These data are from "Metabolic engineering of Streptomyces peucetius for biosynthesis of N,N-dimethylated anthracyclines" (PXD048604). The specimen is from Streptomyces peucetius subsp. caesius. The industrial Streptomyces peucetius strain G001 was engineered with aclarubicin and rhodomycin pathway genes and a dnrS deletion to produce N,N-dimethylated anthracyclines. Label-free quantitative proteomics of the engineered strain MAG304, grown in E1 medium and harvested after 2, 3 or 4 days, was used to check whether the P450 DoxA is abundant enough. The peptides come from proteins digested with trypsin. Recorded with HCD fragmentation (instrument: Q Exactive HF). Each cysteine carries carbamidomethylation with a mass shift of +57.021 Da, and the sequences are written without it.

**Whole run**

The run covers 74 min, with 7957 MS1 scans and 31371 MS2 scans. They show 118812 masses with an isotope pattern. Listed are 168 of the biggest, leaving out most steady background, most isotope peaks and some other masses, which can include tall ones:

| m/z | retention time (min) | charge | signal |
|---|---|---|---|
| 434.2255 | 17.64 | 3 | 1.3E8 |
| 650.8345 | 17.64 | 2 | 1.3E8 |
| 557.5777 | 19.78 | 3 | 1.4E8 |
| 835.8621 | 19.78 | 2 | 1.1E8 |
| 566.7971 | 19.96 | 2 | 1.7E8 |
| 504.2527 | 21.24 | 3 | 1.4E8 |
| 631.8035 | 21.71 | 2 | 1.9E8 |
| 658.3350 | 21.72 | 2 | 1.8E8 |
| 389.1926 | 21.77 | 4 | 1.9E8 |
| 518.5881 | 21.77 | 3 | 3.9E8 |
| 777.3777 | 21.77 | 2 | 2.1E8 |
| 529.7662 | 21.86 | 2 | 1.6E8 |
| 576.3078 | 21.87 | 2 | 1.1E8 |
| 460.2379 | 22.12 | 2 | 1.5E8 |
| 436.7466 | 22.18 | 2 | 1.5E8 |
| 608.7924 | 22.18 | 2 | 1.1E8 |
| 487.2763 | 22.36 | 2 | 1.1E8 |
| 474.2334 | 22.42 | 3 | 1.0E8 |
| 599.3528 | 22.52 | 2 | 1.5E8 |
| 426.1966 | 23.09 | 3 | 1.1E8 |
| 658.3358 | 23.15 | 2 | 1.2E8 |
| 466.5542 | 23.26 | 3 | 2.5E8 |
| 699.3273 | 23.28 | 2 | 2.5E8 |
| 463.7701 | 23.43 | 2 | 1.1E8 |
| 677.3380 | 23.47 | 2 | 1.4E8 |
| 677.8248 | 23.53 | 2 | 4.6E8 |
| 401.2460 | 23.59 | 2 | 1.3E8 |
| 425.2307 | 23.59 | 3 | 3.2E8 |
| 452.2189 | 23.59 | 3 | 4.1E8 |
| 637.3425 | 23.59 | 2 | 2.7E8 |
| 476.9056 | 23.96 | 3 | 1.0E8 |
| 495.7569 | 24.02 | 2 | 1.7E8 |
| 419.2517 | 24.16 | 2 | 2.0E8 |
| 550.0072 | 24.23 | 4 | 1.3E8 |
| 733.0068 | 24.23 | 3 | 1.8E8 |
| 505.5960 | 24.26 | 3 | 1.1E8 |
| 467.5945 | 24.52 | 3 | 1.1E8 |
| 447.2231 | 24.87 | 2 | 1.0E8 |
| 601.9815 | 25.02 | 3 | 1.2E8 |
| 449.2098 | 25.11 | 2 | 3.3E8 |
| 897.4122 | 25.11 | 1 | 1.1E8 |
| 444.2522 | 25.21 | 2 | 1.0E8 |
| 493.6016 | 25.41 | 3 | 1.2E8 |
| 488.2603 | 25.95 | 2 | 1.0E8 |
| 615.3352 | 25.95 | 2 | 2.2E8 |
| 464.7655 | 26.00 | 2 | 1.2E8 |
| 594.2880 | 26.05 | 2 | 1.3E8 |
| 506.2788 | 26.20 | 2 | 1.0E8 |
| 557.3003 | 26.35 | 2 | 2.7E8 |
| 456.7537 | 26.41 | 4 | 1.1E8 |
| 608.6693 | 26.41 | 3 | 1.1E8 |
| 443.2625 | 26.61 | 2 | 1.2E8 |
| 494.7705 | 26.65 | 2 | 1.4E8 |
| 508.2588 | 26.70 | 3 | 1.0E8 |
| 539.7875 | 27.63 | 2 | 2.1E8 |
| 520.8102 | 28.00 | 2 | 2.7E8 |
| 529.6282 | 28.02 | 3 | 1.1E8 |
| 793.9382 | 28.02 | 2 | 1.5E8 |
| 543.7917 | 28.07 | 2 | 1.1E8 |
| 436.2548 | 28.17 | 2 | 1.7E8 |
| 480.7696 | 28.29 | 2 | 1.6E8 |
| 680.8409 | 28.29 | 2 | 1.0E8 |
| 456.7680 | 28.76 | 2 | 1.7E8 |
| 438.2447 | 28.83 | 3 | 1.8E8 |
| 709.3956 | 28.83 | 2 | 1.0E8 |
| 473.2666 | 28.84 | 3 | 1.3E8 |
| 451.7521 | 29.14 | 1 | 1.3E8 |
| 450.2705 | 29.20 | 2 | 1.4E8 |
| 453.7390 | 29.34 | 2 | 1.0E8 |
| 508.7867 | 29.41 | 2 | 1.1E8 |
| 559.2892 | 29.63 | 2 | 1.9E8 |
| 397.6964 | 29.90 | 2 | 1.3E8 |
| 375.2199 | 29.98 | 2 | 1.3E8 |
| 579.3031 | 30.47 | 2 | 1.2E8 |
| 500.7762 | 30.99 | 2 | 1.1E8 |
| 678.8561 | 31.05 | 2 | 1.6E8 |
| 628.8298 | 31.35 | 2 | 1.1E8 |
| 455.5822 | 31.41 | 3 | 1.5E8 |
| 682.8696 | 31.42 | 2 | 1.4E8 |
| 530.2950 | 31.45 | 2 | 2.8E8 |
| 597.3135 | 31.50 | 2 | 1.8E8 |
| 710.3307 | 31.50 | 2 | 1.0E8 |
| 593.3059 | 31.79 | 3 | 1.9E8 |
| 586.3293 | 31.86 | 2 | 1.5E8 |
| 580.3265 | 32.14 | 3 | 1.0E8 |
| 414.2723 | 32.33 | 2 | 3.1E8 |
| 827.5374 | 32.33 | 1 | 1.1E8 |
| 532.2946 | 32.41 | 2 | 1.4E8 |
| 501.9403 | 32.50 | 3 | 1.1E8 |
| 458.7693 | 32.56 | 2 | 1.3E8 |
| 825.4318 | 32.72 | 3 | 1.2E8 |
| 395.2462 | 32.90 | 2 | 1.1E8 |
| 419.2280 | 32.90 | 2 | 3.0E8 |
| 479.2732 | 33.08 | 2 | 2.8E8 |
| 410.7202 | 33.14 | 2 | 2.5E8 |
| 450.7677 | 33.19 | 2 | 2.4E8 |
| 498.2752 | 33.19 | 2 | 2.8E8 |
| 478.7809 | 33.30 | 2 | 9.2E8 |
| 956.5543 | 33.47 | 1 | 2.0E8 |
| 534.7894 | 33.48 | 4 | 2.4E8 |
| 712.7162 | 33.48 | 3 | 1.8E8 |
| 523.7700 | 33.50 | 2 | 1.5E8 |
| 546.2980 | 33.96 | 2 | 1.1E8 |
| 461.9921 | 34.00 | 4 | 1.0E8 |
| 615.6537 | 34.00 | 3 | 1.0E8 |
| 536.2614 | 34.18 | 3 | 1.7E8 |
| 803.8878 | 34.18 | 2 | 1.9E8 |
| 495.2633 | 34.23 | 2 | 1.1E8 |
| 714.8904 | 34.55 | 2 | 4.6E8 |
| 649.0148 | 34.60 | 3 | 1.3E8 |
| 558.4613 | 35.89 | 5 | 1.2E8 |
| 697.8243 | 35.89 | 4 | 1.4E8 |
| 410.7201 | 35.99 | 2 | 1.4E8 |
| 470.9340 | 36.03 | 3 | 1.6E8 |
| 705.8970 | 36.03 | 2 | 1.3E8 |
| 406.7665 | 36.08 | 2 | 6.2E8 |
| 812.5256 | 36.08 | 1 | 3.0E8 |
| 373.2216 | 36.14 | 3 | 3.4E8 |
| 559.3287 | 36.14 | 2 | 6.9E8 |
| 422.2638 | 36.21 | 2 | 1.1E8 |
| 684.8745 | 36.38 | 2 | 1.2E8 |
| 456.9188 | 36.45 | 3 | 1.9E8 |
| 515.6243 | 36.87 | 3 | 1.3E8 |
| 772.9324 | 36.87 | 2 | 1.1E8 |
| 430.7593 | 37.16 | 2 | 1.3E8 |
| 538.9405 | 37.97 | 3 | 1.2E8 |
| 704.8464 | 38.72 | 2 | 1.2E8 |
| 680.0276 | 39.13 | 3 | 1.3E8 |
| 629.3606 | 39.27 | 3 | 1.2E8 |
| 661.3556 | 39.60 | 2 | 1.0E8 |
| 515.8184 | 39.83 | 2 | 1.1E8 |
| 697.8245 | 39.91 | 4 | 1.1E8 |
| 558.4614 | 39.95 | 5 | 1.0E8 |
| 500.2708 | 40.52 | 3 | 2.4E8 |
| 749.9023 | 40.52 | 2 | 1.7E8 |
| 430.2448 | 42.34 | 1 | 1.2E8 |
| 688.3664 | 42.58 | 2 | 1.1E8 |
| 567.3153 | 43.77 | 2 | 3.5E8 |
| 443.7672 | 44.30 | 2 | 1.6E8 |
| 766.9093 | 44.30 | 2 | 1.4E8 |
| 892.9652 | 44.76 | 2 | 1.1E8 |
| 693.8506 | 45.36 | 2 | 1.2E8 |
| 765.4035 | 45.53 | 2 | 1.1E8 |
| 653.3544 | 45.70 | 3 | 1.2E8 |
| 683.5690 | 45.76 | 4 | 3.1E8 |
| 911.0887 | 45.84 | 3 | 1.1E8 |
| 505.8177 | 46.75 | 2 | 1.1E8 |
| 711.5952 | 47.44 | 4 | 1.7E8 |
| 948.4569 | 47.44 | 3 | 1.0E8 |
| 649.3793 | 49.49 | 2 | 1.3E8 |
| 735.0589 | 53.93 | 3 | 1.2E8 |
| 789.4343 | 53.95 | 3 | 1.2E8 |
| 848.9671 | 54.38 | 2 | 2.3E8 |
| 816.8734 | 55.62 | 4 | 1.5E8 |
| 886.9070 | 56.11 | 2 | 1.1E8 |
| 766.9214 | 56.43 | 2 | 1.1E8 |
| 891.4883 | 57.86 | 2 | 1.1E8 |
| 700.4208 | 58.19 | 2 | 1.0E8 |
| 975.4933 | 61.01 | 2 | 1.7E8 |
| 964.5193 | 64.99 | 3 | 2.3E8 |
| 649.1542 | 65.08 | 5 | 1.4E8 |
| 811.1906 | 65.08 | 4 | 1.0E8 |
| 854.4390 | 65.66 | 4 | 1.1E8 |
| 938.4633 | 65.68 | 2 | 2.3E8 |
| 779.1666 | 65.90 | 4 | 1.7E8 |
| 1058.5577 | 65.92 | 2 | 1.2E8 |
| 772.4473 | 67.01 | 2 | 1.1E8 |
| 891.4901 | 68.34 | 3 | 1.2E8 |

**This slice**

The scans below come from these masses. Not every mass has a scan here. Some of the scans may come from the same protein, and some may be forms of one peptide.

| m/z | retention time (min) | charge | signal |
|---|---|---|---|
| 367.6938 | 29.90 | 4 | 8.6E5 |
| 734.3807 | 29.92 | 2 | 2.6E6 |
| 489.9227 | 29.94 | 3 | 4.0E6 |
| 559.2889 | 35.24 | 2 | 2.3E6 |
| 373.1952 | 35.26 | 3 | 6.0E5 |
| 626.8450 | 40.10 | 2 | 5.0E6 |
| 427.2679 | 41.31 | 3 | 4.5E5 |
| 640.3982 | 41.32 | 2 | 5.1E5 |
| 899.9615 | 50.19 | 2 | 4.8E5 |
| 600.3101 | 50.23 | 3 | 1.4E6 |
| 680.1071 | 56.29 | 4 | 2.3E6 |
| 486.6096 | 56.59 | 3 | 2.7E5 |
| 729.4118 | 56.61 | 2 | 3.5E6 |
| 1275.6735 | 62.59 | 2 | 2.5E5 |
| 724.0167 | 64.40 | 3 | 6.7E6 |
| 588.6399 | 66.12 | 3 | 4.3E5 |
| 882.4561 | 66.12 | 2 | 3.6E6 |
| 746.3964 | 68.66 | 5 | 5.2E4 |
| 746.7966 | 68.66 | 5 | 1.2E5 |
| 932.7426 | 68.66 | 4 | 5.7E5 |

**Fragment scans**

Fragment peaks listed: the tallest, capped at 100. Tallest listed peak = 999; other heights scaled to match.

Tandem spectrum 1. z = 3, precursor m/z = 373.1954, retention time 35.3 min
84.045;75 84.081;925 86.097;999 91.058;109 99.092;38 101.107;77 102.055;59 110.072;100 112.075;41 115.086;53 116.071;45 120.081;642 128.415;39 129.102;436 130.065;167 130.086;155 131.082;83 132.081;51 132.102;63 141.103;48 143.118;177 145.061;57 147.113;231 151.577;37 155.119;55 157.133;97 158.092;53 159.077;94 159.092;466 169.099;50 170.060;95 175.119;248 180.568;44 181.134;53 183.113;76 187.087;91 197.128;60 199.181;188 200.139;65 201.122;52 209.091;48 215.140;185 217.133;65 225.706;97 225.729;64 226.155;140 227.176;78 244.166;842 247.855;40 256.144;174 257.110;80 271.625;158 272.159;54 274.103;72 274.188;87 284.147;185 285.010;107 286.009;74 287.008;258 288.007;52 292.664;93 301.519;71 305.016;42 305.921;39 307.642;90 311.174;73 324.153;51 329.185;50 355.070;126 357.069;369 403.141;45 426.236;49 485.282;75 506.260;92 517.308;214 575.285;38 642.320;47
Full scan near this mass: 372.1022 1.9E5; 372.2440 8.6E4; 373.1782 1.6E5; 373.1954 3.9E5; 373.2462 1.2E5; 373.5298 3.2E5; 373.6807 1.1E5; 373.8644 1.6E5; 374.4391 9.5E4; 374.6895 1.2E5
Identified fragments: 147.113 [y1], 244.166 [y2], 506.260 [y4], 200.139 [b2], 329.185 [b3], 426.236 [b4], 129.102 [y1-H2O], 130.086 [y1-NH3], 226.155 [y2-H2O], 183.113 [b2-NH3], 311.174 [b3-H2O], 101.107 [a1], 84.045 [immonium E-H2O], 84.081 [immonium K-NH3], 102.055 [immonium E], 120.081 [immonium F], 159.092 [immonium W]
Proposed peptides:
1. KAEPWFDPK | 0.99
From: Mycothiol acetyltransferase (mshD, A0ABY6I7P0)

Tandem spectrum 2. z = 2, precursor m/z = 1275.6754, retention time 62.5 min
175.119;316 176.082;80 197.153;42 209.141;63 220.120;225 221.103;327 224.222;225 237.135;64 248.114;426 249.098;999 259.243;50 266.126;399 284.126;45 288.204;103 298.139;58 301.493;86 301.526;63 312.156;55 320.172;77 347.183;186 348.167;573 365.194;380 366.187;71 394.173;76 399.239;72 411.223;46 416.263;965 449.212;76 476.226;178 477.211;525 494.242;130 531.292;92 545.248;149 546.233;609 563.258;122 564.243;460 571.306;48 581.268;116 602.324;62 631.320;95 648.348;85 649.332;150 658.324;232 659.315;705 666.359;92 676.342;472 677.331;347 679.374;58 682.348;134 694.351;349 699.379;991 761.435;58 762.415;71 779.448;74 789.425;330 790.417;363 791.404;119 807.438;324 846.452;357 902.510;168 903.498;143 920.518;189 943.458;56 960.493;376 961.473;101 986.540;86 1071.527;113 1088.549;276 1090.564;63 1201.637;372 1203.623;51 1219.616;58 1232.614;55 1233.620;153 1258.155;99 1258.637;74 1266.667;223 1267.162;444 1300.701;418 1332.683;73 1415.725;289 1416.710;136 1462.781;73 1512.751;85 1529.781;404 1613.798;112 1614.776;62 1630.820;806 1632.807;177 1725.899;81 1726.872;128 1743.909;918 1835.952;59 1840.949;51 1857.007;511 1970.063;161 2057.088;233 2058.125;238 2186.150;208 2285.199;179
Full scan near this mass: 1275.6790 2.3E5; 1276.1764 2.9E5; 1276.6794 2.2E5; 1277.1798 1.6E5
Identified fragments: 175.119 [y1], 288.204 [y2], 416.263 [y3], 531.292 [y4], 602.324 [y5], 699.379 [y6], 846.452 [y7], 960.493 [y8], 1088.549 [y9], 1201.637 [y10], 1300.701 [y11], 1415.725 [y12], 1529.781 [y13], 1630.820 [y14], 1743.909 [y15], 1857.007 [y16], 1970.063 [y17], 2057.088 [y18], 2186.150 [y19], 2285.199 [y20], 266.126 [b2], 365.194 [b3], 494.242 [b4], 581.268 [b5], 694.351 [b6], 807.438 [b7], 920.518 [b8], 1462.781 [b13], 399.239 [y3-NH3], 682.348 [y6-NH3], 943.458 [y8-NH3], 1071.527 [y9-NH3], 1512.751 [y13-NH3], 1613.798 [y14-NH3], 1725.899 [y15-H2O], 1726.872 [y15-NH3], 248.114 [b2-H2O], 249.098 [b2-NH3], 347.183 [b3-H2O], 348.167 [b3-NH3], 476.226 [b4-H2O], 477.211 [b4-NH3], 563.258 [b5-H2O], 564.243 [b5-NH3], 676.342 [b6-H2O], 677.331 [b6-NH3], 789.425 [b7-H2O], 790.417 [b7-NH3], 902.510 [b8-H2O], 903.498 [b8-NH3], 1232.614 [b11-H2O], 1233.620 [b11-NH3], 1332.683 [b12-NH3], 666.359 [b12-H2O²⁺], 779.448 [a7], 1266.667 [precursor-H2O²⁺], 1267.162 [precursor-NH3²⁺], 209.141 [internal HV-CO], 237.135 [internal HV], 284.126 [internal PAD]
Proposed peptides:
1. QHVESLILTNDVLQNFPADQLR | 0.99

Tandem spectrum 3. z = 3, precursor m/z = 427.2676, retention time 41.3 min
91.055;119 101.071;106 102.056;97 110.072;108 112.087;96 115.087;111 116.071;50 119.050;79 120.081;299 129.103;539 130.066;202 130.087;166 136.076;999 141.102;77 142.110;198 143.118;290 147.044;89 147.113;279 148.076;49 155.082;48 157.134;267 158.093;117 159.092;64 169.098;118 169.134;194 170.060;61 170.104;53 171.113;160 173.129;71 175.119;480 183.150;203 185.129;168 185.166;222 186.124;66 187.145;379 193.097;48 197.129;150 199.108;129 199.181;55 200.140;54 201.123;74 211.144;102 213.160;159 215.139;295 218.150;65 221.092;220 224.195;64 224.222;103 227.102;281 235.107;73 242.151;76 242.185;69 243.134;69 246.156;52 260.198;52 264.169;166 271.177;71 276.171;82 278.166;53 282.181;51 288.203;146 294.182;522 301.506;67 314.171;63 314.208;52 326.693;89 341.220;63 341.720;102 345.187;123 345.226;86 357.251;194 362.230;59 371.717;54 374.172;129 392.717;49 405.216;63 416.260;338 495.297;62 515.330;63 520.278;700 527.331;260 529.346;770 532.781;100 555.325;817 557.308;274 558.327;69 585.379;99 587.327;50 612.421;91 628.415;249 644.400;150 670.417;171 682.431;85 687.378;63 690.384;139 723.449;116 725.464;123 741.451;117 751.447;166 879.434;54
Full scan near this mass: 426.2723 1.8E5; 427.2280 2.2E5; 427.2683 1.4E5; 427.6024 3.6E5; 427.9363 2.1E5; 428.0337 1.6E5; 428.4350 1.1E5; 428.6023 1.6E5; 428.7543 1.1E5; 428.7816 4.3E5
Identified fragments: 175.119 [y1], 288.203 [y2], 416.260 [y3], 529.346 [y4], 628.415 [y5], 725.464 [y6], 345.187 [b3], 555.325 [b5], 278.166 [b5²⁺], 326.693 [b6²⁺], 751.447 [b7], 158.093 [y1-NH3], 271.177 [y2-NH3], 527.331 [a5], 723.449 [a7], 341.220 [internal VIQ], 101.071 [immonium Q], 112.087 [immonium R-NH3]
Proposed peptides:
1. TSRPLPVIQLR | 0.99
From: GNAT family N-acetyltransferase (OGH68_21170, A0ABY6IBY8)

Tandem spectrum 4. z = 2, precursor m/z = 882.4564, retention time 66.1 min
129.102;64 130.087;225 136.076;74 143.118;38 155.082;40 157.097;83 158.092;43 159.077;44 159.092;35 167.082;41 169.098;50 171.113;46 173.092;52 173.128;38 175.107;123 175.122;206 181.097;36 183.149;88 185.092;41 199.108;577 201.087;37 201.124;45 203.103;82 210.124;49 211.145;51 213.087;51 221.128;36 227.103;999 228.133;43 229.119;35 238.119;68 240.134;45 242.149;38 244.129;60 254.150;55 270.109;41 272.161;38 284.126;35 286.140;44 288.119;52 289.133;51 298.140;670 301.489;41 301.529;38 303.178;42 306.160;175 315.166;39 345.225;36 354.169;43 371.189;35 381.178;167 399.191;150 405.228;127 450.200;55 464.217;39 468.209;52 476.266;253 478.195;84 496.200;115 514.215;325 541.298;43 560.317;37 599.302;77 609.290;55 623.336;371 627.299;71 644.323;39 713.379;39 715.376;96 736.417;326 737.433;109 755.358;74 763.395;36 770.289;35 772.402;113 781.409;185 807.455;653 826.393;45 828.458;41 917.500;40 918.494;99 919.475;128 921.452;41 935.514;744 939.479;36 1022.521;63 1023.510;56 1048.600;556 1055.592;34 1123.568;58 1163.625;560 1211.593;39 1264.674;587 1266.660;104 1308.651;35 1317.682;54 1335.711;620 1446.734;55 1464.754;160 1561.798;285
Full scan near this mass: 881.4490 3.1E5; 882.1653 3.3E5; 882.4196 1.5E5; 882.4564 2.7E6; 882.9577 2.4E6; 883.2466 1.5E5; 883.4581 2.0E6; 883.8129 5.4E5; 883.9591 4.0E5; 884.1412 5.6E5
Identified fragments: 306.160 [y2], 405.228 [y3], 476.266 [y4], 623.336 [y5], 736.417 [y6], 807.455 [y7], 935.514 [y8], 1048.600 [y9], 1163.625 [y10], 1264.674 [y11], 1335.711 [y12], 1464.754 [y13], 1561.798 [y14], 781.409 [y14²⁺], 203.103 [b2], 158.092 [y1-NH3], 289.133 [y2-NH3], 918.494 [y8-NH3], 1446.734 [y13-H2O], 772.402 [y14-H2O²⁺], 185.092 [b2-H2O], 1123.568 [b11-H2O], 175.107 [a2], 272.161 [a3], 143.118 [internal AV-CO], 155.082 [internal AT-H2O], 171.113 [internal AV], 173.092 [internal AT], 181.097 [internal TP-H2O], 199.108 [internal TP], 201.087 [internal EA], 201.124 [internal DL-CO], 227.103 [internal PE], 229.119 [internal DL], 242.149 [internal LQ], 270.109 [internal ATD-H2O], 288.119 [internal ATD], 298.140 [internal PEA], 399.191 [internal TPEA], 514.215 [internal PEATD], 627.299 [internal PEATDL]
Proposed peptides:
1. TTPEATDLQALFAVMR | 0.99
From: UDP-N-acetylmuramoyl-L-alanyl-D-glutamate--2,6-diaminopimelate ligase (murE, A0ABY6I3T1)

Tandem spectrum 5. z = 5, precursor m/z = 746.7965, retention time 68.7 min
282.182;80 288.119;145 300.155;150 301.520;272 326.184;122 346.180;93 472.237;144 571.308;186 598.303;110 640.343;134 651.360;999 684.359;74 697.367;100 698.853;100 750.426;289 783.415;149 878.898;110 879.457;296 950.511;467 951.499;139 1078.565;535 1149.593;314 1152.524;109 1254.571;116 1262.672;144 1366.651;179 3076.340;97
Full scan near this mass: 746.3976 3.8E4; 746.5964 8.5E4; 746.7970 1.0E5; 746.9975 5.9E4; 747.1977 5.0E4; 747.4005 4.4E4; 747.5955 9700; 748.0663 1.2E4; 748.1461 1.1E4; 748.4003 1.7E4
Identified fragments: 651.360 [y5], 326.184 [y5²⁺], 750.426 [y6], 879.457 [y7], 950.511 [y8], 1078.565 [y10], 1149.593 [y11], 1262.672 [y12], 697.367 [y13²⁺], 783.415 [y15²⁺], 300.155 [b3], 472.237 [b5], 571.308 [b6], 282.182 [internal PLA], 288.119 [internal ADT], 346.180 [internal TML]
Proposed peptides:
1. LADTAVLTSDNPRGEDPLAILATMLAGAAEVPIHER isolated at M+2 | 0.90
From: UDP-N-acetylmuramoyl-L-alanyl-D-glutamate--2,6-diaminopimelate ligase (murE, A0ABY6I3T1)

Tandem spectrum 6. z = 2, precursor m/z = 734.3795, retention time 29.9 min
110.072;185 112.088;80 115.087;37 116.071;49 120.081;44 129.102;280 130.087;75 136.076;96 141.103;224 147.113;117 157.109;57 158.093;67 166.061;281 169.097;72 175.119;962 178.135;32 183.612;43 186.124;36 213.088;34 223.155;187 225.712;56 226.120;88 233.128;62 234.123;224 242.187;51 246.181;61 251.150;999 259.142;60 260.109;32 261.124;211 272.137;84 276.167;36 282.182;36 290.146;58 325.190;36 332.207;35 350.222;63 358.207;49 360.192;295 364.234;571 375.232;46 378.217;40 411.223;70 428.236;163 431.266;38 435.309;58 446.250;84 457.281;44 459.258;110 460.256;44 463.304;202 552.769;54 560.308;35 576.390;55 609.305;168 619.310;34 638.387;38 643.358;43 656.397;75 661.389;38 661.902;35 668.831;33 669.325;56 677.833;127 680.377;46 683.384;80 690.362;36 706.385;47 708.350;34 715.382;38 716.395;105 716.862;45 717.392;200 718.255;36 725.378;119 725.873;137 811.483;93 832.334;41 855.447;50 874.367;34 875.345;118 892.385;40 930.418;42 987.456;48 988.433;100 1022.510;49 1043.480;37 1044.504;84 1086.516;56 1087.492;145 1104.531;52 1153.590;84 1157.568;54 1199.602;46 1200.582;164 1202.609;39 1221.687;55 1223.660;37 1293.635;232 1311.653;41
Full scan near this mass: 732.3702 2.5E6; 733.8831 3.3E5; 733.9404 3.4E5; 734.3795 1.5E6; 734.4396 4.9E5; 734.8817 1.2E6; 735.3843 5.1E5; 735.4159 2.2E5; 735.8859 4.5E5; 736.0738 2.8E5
Identified fragments: 175.119 [y1], 290.146 [y2], 446.250 [y3], 892.385 [y8], 1104.531 [y10], 552.769 [y10²⁺], 609.305 [y11²⁺], 677.833 [y12²⁺], 251.150 [b2], 364.234 [b3], 463.304 [b4], 576.390 [b5], 1022.510 [b10], 1293.635 [b12], 157.109 [y1-H2O], 158.093 [y1-NH3], 272.137 [y2-H2O], 428.236 [y3-H2O], 874.367 [y8-H2O], 875.345 [y8-NH3], 987.456 [y9-H2O], 988.433 [y9-NH3], 1086.516 [y10-H2O], 1087.492 [y10-NH3], 1199.602 [y11-H2O], 1200.582 [y11-NH3], 668.831 [y12-H2O²⁺], 669.325 [y12-NH3²⁺], 223.155 [a2], 435.309 [a4], 725.378 [precursor-H2O²⁺], 725.873 [precursor-NH3²⁺], 350.222 [internal HIV], 110.072 [immonium H], 112.088 [immonium R-NH3]
Proposed peptides:
1. IHIVLGCGGDRDR | 0.85
2. LHIVLGCGGDRDR | 0.15
From: UDP-N-acetylmuramoyl-L-alanyl-D-glutamate--2,6-diaminopimelate ligase (murE, A0ABY6I3T1)

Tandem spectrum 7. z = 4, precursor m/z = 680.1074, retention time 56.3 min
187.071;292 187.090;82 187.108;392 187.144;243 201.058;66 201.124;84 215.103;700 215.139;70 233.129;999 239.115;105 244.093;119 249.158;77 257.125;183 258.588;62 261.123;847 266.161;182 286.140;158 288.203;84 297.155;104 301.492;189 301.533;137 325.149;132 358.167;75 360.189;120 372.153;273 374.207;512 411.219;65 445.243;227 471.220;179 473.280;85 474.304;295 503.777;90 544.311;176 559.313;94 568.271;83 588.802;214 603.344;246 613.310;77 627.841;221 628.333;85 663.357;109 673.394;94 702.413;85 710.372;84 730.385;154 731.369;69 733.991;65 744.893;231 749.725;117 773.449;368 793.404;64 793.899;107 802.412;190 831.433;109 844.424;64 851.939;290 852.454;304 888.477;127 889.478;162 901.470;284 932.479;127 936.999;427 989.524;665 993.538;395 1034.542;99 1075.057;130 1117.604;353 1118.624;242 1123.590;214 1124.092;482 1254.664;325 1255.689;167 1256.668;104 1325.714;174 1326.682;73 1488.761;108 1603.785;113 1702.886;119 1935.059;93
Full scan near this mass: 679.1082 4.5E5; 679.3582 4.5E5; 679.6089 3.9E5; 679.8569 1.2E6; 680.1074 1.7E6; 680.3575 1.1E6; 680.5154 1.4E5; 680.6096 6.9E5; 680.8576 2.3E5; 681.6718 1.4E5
Identified fragments: 288.203 [y2], 474.304 [y4], 603.344 [y5], 702.413 [y6], 773.449 [y7], 888.477 [y8], 989.524 [y9], 1117.604 [y10], 559.313 [y10²⁺], 1254.664 [y11], 627.841 [y11²⁺], 1325.714 [y12], 663.357 [y12²⁺], 1488.761 [y13], 744.893 [y13²⁺], 1603.785 [y14], 802.412 [y14²⁺], 1702.886 [y15], 851.939 [y15²⁺], 901.470 [y16²⁺], 936.999 [y17²⁺], 993.538 [y18²⁺], 1075.057 [y19²⁺], 1123.590 [y20²⁺], 215.103 [b2], 286.140 [b3], 471.220 [b5], 568.271 [b6], 844.424 [b8], 793.404 [y14-H2O²⁺], 793.899 [y14-NH3²⁺], 325.149 [b4-H2O], 187.108 [a2], 187.071 [internal DA], 233.129 [internal PY-CO], 244.093 [internal DAG], 257.125 [internal AGQ], 261.123 [internal PY], 266.161 [internal HK], 372.153 [internal DAGQ], 374.207 [internal PYL], 445.243 [internal PYLA], 544.311 [internal PYLAV], 889.478 [y8 iso1], 1124.092 [y20²⁺ iso1]
Proposed peptides:
1. VDAGQPYLAVVDYAHKTDAVESVLR isolated at M+1 | 0.99
From: UDP-N-acetylmuramoyl-L-alanyl-D-glutamate--2,6-diaminopimelate ligase (murE, A0ABY6I3T1)

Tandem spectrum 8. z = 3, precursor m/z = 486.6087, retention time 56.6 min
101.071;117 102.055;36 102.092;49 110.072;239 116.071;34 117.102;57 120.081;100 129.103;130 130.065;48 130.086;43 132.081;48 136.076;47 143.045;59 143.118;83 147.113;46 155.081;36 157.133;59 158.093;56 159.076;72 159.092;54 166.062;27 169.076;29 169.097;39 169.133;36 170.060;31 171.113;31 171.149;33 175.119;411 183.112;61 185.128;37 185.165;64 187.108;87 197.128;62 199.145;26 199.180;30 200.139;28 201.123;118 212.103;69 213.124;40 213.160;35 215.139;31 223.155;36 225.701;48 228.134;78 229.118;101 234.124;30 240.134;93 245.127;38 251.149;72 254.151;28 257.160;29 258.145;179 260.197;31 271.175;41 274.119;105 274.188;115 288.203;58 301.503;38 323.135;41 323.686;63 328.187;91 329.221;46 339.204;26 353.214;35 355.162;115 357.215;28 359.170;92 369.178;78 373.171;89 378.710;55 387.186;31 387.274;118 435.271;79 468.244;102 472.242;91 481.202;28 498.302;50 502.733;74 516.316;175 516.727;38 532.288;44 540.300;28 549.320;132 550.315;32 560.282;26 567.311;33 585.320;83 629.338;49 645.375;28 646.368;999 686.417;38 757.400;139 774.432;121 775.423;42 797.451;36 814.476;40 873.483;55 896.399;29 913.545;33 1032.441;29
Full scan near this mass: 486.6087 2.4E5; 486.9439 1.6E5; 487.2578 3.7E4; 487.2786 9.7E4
Identified fragments: 175.119 [y1], 288.203 [y2], 435.271 [y3], 549.320 [y4], 646.368 [y5], 323.686 [y5²⁺], 774.432 [y6], 229.118 [b2], 328.187 [b3], 585.320 [b6], 158.093 [y1-NH3], 271.175 [y2-NH3], 532.288 [y4-NH3], 629.338 [y5-NH3], 757.400 [y6-NH3], 468.244 [b5-H2O], 567.311 [b6-H2O], 201.123 [a2], 240.134 [internal VSA-H2O], 258.145 [internal VSA], 357.215 [internal VSAV], 359.170 [internal PNF], 373.171 [internal DVSA], 101.071 [immonium Q], 120.081 [immonium F]
Proposed peptides:
1. LDVSAVVQPNFLR | 0.99

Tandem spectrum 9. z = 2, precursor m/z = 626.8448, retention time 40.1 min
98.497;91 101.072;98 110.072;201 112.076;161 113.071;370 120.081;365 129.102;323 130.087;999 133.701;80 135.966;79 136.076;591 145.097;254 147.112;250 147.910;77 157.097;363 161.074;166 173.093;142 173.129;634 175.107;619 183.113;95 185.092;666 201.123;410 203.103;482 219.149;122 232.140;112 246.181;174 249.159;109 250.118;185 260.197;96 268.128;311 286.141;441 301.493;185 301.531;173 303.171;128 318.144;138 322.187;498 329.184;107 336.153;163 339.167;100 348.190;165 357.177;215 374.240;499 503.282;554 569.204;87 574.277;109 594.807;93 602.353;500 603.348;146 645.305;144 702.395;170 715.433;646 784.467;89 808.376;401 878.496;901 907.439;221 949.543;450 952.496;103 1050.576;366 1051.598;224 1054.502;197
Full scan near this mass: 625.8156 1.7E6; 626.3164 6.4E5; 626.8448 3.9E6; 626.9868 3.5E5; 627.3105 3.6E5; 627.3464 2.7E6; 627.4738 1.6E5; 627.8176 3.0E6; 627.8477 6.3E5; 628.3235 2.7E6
Identified fragments: 147.112 [y1], 260.197 [y2], 374.240 [y4], 503.282 [y5], 602.353 [y6], 715.433 [y7], 878.496 [y8], 949.543 [y9], 1050.576 [y10], 203.103 [b2], 129.102 [y1-H2O], 130.087 [y1-NH3], 185.092 [b2-H2O], 286.141 [b3-H2O], 357.177 [b4-H2O], 175.107 [a2], 145.097 [internal TA-CO], 173.093 [internal TA], 318.144 [internal TAY-H2O], 336.153 [internal TAY], 348.190 [internal AYL], 136.076 [immonium Y]
Proposed peptides:
1. TTTAYLVEGGLK | 0.99
From: UDP-N-acetylmuramoyl-L-alanyl-D-glutamate--2,6-diaminopimelate ligase (murE, A0ABY6I3T1)

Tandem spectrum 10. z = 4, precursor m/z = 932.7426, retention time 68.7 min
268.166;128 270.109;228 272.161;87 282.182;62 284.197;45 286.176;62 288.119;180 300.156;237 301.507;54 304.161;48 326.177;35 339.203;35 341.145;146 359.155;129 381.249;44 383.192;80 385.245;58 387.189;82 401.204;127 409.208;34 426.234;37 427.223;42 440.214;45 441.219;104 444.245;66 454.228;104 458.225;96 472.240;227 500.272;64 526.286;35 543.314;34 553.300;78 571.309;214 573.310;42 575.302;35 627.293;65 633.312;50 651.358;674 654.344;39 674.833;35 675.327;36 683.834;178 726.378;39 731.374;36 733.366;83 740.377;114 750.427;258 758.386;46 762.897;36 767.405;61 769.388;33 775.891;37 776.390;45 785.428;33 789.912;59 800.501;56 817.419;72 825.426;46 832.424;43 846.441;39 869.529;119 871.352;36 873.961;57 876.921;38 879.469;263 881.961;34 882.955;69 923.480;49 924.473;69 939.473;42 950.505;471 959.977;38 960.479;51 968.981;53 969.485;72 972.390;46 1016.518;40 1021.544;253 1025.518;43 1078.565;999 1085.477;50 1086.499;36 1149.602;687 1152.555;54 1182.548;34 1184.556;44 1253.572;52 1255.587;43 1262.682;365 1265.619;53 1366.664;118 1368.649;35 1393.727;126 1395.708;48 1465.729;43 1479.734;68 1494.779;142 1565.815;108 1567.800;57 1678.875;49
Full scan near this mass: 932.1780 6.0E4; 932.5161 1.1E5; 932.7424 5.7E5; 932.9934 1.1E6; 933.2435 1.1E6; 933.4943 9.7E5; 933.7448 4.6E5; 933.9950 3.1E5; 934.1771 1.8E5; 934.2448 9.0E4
Identified fragments: 304.161 [y2], 441.219 [y3], 651.358 [y5], 750.427 [y6], 879.469 [y7], 950.505 [y8], 1021.544 [y9], 1078.565 [y10], 1149.602 [y11], 575.302 [y11²⁺], 1262.682 [y12], 1393.727 [y13], 1494.779 [y14], 1565.815 [y15], 300.156 [b3], 401.204 [b4], 472.240 [b5], 571.309 [b6], 876.921 [b17²⁺], 968.981 [b19²⁺], 1025.518 [b20²⁺], 383.192 [b4-H2O], 454.228 [b5-H2O], 553.300 [b6-H2O], 969.485 [b10-H2O], 959.977 [b19-H2O²⁺], 960.479 [b19-NH3²⁺], 1016.518 [b20-H2O²⁺], 272.161 [a3], 444.245 [a5], 543.314 [a6], 268.166 [internal LAT-H2O], 270.109 [internal ADT-H2O], 282.182 [internal PLA], 284.197 [internal AVL], 286.176 [internal LAT], 288.119 [internal ADT], 359.155 [internal ADTA], 385.245 [internal TAVL], 387.189 [internal DTAV]
Proposed peptides:
1. LADTAVLTSDNPRGEDPLAILATMLAGAAEVPIHER | 0.99
From: UDP-N-acetylmuramoyl-L-alanyl-D-glutamate--2,6-diaminopimelate ligase (murE, A0ABY6I3T1)

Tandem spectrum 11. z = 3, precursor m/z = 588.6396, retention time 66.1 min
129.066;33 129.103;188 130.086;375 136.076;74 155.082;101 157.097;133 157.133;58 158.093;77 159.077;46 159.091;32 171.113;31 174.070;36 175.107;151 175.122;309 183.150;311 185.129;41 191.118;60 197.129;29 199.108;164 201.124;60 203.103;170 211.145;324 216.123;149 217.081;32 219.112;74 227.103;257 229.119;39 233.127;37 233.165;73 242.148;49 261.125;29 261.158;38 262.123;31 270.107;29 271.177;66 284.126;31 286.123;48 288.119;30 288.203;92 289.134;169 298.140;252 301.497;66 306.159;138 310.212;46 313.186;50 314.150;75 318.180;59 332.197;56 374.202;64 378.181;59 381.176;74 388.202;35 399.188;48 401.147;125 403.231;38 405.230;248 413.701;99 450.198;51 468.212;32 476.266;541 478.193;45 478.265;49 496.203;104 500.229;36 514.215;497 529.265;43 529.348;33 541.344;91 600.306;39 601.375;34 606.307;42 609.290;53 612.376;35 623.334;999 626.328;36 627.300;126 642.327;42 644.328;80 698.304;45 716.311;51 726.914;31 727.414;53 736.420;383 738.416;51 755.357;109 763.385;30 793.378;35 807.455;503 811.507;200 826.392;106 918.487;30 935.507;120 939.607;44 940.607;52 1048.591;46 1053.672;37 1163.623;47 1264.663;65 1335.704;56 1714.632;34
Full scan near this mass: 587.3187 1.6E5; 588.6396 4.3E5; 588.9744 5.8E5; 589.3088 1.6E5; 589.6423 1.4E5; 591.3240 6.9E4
The same neutral mass as scan 4, in a different charge state and at about the same time. Shared peaks include scan 4's y5, y6, y7, y8, y9, y10, y11 and y12.
Identified fragments: 175.122 [y1], 306.159 [y2], 405.230 [y3], 476.266 [y4], 623.334 [y5], 736.420 [y6], 807.455 [y7], 935.507 [y8], 1048.591 [y9], 1163.623 [y10], 1264.663 [y11], 1335.704 [y12], 203.103 [b2], 500.229 [b5], 716.311 [b7], 158.093 [y1-NH3], 289.134 [y2-NH3], 388.202 [y3-NH3], 606.307 [y5-NH3], 918.487 [y8-NH3], 698.304 [b7-H2O], 175.107 [a2], 270.107 [internal ATD-H2O], 288.119 [internal ATD], 298.140 [internal PEA], 313.186 [internal LQA], 318.180 [internal FAV], 332.197 [internal ALF], 399.188 [internal TPEA], 403.231 [internal ALFA], 514.215 [internal PEATD], 627.300 [internal PEATDL]
Proposed peptides:
1. TTPEATDLQALFAVMR | 0.99
From: UDP-N-acetylmuramoyl-L-alanyl-D-glutamate--2,6-diaminopimelate ligase (murE, A0ABY6I3T1)

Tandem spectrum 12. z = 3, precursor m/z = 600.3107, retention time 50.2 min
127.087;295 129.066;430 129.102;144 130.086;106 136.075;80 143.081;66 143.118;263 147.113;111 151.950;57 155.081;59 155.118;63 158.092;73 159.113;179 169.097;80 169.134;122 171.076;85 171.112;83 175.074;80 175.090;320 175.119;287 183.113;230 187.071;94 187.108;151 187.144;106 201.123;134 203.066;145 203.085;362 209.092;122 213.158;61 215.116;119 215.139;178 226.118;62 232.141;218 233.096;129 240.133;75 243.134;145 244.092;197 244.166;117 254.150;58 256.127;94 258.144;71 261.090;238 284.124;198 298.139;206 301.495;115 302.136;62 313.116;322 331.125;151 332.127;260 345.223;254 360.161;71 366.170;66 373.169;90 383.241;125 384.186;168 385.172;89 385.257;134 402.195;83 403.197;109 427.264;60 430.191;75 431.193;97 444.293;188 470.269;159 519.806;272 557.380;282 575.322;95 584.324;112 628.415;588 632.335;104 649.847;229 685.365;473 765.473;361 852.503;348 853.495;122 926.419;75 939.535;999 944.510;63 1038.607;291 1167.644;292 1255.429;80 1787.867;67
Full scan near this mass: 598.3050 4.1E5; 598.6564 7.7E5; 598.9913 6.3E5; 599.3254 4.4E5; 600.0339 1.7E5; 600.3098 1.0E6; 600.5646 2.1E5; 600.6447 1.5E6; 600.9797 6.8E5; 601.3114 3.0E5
Identified fragments: 175.119 [y1], 232.141 [y2], 345.223 [y3], 444.293 [y4], 557.380 [y5], 628.415 [y6], 765.473 [y7], 383.241 [y7²⁺], 852.503 [y8], 939.535 [y9], 470.269 [y9²⁺], 1038.607 [y10], 519.806 [y10²⁺], 1167.644 [y11], 584.324 [y11²⁺], 649.847 [y12²⁺], 685.365 [y13²⁺], 129.066 [b2], 244.092 [b3], 331.125 [b4], 430.191 [b5], 158.092 [y1-NH3], 215.116 [y2-NH3], 427.264 [y4-NH3], 575.322 [y11-H2O²⁺], 313.116 [b4-H2O], 402.195 [a5], 143.118 [internal VA-CO], 159.113 [internal SV-CO], 169.097 [internal SV-H2O], 171.112 [internal VA], 175.090 [internal AM-CO], 187.071 [internal AD], 187.108 [internal SV], 203.066 [internal DS], 203.085 [internal AM], 213.158 [internal LV], 233.096 [internal ME-CO], 240.133 [internal SVA-H2O], 258.144 [internal SVA], 261.090 [internal ME], 284.124 [internal DSV-H2O], 302.136 [internal DSV], 332.127 [internal AME], 373.169 [internal ADSV], 431.193 [internal VAME]
Proposed peptides:
1. GADSVAMEVSSHALVLGR | 0.99
From: UDP-N-acetylmuramoyl-L-alanyl-D-glutamate--2,6-diaminopimelate ligase (murE, A0ABY6I3T1)

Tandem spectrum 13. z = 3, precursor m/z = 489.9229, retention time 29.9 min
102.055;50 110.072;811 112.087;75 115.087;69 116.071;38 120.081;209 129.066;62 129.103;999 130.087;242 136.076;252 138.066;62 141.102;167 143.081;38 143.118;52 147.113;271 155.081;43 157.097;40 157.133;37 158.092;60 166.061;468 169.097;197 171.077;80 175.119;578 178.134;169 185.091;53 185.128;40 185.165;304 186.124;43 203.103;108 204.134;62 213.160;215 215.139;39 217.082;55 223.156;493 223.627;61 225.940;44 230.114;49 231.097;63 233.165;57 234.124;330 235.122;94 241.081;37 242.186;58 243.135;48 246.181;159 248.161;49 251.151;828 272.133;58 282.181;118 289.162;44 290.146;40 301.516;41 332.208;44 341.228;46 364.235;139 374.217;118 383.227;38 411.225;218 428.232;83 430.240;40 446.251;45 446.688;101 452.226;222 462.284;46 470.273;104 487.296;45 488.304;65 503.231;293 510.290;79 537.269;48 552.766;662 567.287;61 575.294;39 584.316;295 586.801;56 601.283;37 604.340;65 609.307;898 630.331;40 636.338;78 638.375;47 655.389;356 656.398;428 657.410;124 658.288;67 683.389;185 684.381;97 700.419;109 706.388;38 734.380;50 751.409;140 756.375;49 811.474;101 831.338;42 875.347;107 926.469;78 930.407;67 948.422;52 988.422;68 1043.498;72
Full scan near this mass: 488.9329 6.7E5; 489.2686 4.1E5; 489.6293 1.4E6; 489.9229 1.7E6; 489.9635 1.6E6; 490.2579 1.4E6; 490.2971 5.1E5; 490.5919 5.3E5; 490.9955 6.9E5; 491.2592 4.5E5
Same neutral mass as scan 6, in a different charge state and at about the same time. Shared peaks include that scan's b2, b3, y1, y2, y3, y10²⁺ and y11²⁺.
Identified fragments: 175.119 [y1], 290.146 [y2], 446.251 [y3], 223.627 [y3²⁺], 446.688 [y8²⁺], 503.231 [y9²⁺], 552.766 [y10²⁺], 609.307 [y11²⁺], 452.226 [y12³⁺], 251.151 [b2], 364.235 [b3], 158.092 [y1-NH3], 272.133 [y2-H2O], 428.232 [y3-H2O], 658.288 [y6-NH3], 875.347 [y8-NH3], 988.422 [y9-NH3], 223.156 [a2], 734.380 [precursor²⁺], 110.072 [immonium H], 112.087 [immonium R-NH3]
Proposed peptides:
1. IHIVLGCGGDRDR | 0.85
2. LHIVLGCGGDRDR | 0.15
From: UDP-N-acetylmuramoyl-L-alanyl-D-glutamate--2,6-diaminopimelate ligase (murE, A0ABY6I3T1)
Likely also present: RALENVKPALEVK [z=3] - 147.113 [y1], 246.181 [y2], 341.228 [b3], 470.273 [b4], 584.316 [b5], 656.398 [y6], 683.389 [b6], 811.474 [b7]

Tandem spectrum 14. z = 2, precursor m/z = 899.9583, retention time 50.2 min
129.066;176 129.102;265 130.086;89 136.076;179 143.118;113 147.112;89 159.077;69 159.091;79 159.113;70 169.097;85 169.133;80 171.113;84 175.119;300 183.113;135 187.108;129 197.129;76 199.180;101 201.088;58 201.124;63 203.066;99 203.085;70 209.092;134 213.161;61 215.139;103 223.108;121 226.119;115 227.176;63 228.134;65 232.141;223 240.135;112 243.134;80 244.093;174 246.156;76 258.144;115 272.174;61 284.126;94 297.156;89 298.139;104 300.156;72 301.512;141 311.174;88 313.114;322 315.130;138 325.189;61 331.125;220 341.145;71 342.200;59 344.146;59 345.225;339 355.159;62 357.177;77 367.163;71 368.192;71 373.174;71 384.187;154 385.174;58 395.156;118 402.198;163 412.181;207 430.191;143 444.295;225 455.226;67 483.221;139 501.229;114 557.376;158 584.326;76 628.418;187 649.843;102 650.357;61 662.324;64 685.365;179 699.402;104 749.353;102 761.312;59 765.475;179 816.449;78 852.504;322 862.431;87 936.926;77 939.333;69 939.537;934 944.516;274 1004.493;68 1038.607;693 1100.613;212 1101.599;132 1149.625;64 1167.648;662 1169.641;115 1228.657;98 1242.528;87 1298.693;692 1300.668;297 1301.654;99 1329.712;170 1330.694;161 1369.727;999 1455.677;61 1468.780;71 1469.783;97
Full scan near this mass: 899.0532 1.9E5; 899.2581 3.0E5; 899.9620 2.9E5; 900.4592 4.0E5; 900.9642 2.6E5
The same neutral mass as scan 12, in a different charge state and at about the same time. The peaks in common include that scan's y7, y8, y9, y10, y11, y11²⁺, y12²⁺ and y13²⁺.
Identified fragments: 175.119 [y1], 232.141 [y2], 345.225 [y3], 444.295 [y4], 557.376 [y5], 628.418 [y6], 765.475 [y7], 852.504 [y8], 939.537 [y9], 1038.607 [y10], 1167.648 [y11], 584.326 [y11²⁺], 1298.693 [y12], 649.843 [y12²⁺], 1369.727 [y13], 685.365 [y13²⁺], 1468.780 [y14], 129.066 [b2], 244.093 [b3], 331.125 [b4], 430.191 [b5], 501.229 [b6], 761.312 [b8], 1242.528 [b13], 1149.625 [y11-H2O], 862.431 [y17-H2O²⁺], 313.114 [b4-H2O], 412.181 [b5-H2O], 483.221 [b6-H2O], 402.198 [a5], 143.118 [internal VA-CO], 159.113 [internal SV-CO], 169.097 [internal SV-H2O], 171.113 [internal VA], 187.108 [internal SV], 203.066 [internal DS], 203.085 [internal AM], 213.161 [internal LV], 240.135 [internal SVA-H2O], 258.144 [internal SVA], 373.174 [internal ADSV], 1469.783 [y14 iso1]
Proposed peptides:
1. GADSVAMEVSSHALVLGR | 0.99
From: UDP-N-acetylmuramoyl-L-alanyl-D-glutamate--2,6-diaminopimelate ligase (murE, A0ABY6I3T1)

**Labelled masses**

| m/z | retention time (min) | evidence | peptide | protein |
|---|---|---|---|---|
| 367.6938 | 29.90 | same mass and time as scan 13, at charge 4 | IHIVLGCGGDRDR | murE |
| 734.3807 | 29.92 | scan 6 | IHIVLGCGGDRDR | murE |
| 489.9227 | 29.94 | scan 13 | IHIVLGCGGDRDR | murE |
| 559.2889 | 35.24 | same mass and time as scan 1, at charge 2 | KAEPWFDPK | mshD |
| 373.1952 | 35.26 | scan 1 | KAEPWFDPK | mshD |
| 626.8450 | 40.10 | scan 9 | TTTAYLVEGGLK | murE |
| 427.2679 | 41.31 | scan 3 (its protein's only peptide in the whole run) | TSRPLPVIQLR | GNAT family N-acetyltransferase (A0ABY6IBY8) (rests on one peptide) |
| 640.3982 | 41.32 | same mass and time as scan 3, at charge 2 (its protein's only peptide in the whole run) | TSRPLPVIQLR | GNAT family N-acetyltransferase (A0ABY6IBY8) (rests on one peptide) |
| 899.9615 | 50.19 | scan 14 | GADSVAMEVSSHALVLGR | murE |
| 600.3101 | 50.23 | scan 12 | GADSVAMEVSSHALVLGR | murE |
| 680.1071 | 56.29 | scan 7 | VDAGQPYLAVVDYAHKTDAVESVLR isolated at M+1 | murE |
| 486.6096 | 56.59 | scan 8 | LDVSAVVQPNFLR | - |
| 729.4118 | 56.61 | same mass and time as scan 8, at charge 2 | LDVSAVVQPNFLR | - |
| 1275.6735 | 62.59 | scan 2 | QHVESLILTNDVLQNFPADQLR | - |
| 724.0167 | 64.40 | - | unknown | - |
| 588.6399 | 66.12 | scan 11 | TTPEATDLQALFAVMR | murE |
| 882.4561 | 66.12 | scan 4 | TTPEATDLQALFAVMR | murE |
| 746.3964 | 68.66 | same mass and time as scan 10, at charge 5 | LADTAVLTSDNPRGEDPLAILATMLAGAAEVPIHER | murE |
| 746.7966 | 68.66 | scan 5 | LADTAVLTSDNPRGEDPLAILATMLAGAAEVPIHER isolated at M+2 | murE |
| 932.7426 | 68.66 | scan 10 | LADTAVLTSDNPRGEDPLAILATMLAGAAEVPIHER | murE |

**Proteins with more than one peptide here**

- Scans 4, 5, 6, 7, 9, 10, 11, 12, 13 and 14: 6 peptides of UDP-N-acetylmuramoyl-L-alanyl-D-glutamate--2,6-diaminopimelate ligase (murE, A0ABY6I3T1). These scans cover residues 174-185, 211-226, 229-246, 396-420, 430-442 and 455-490 of its 560 residues.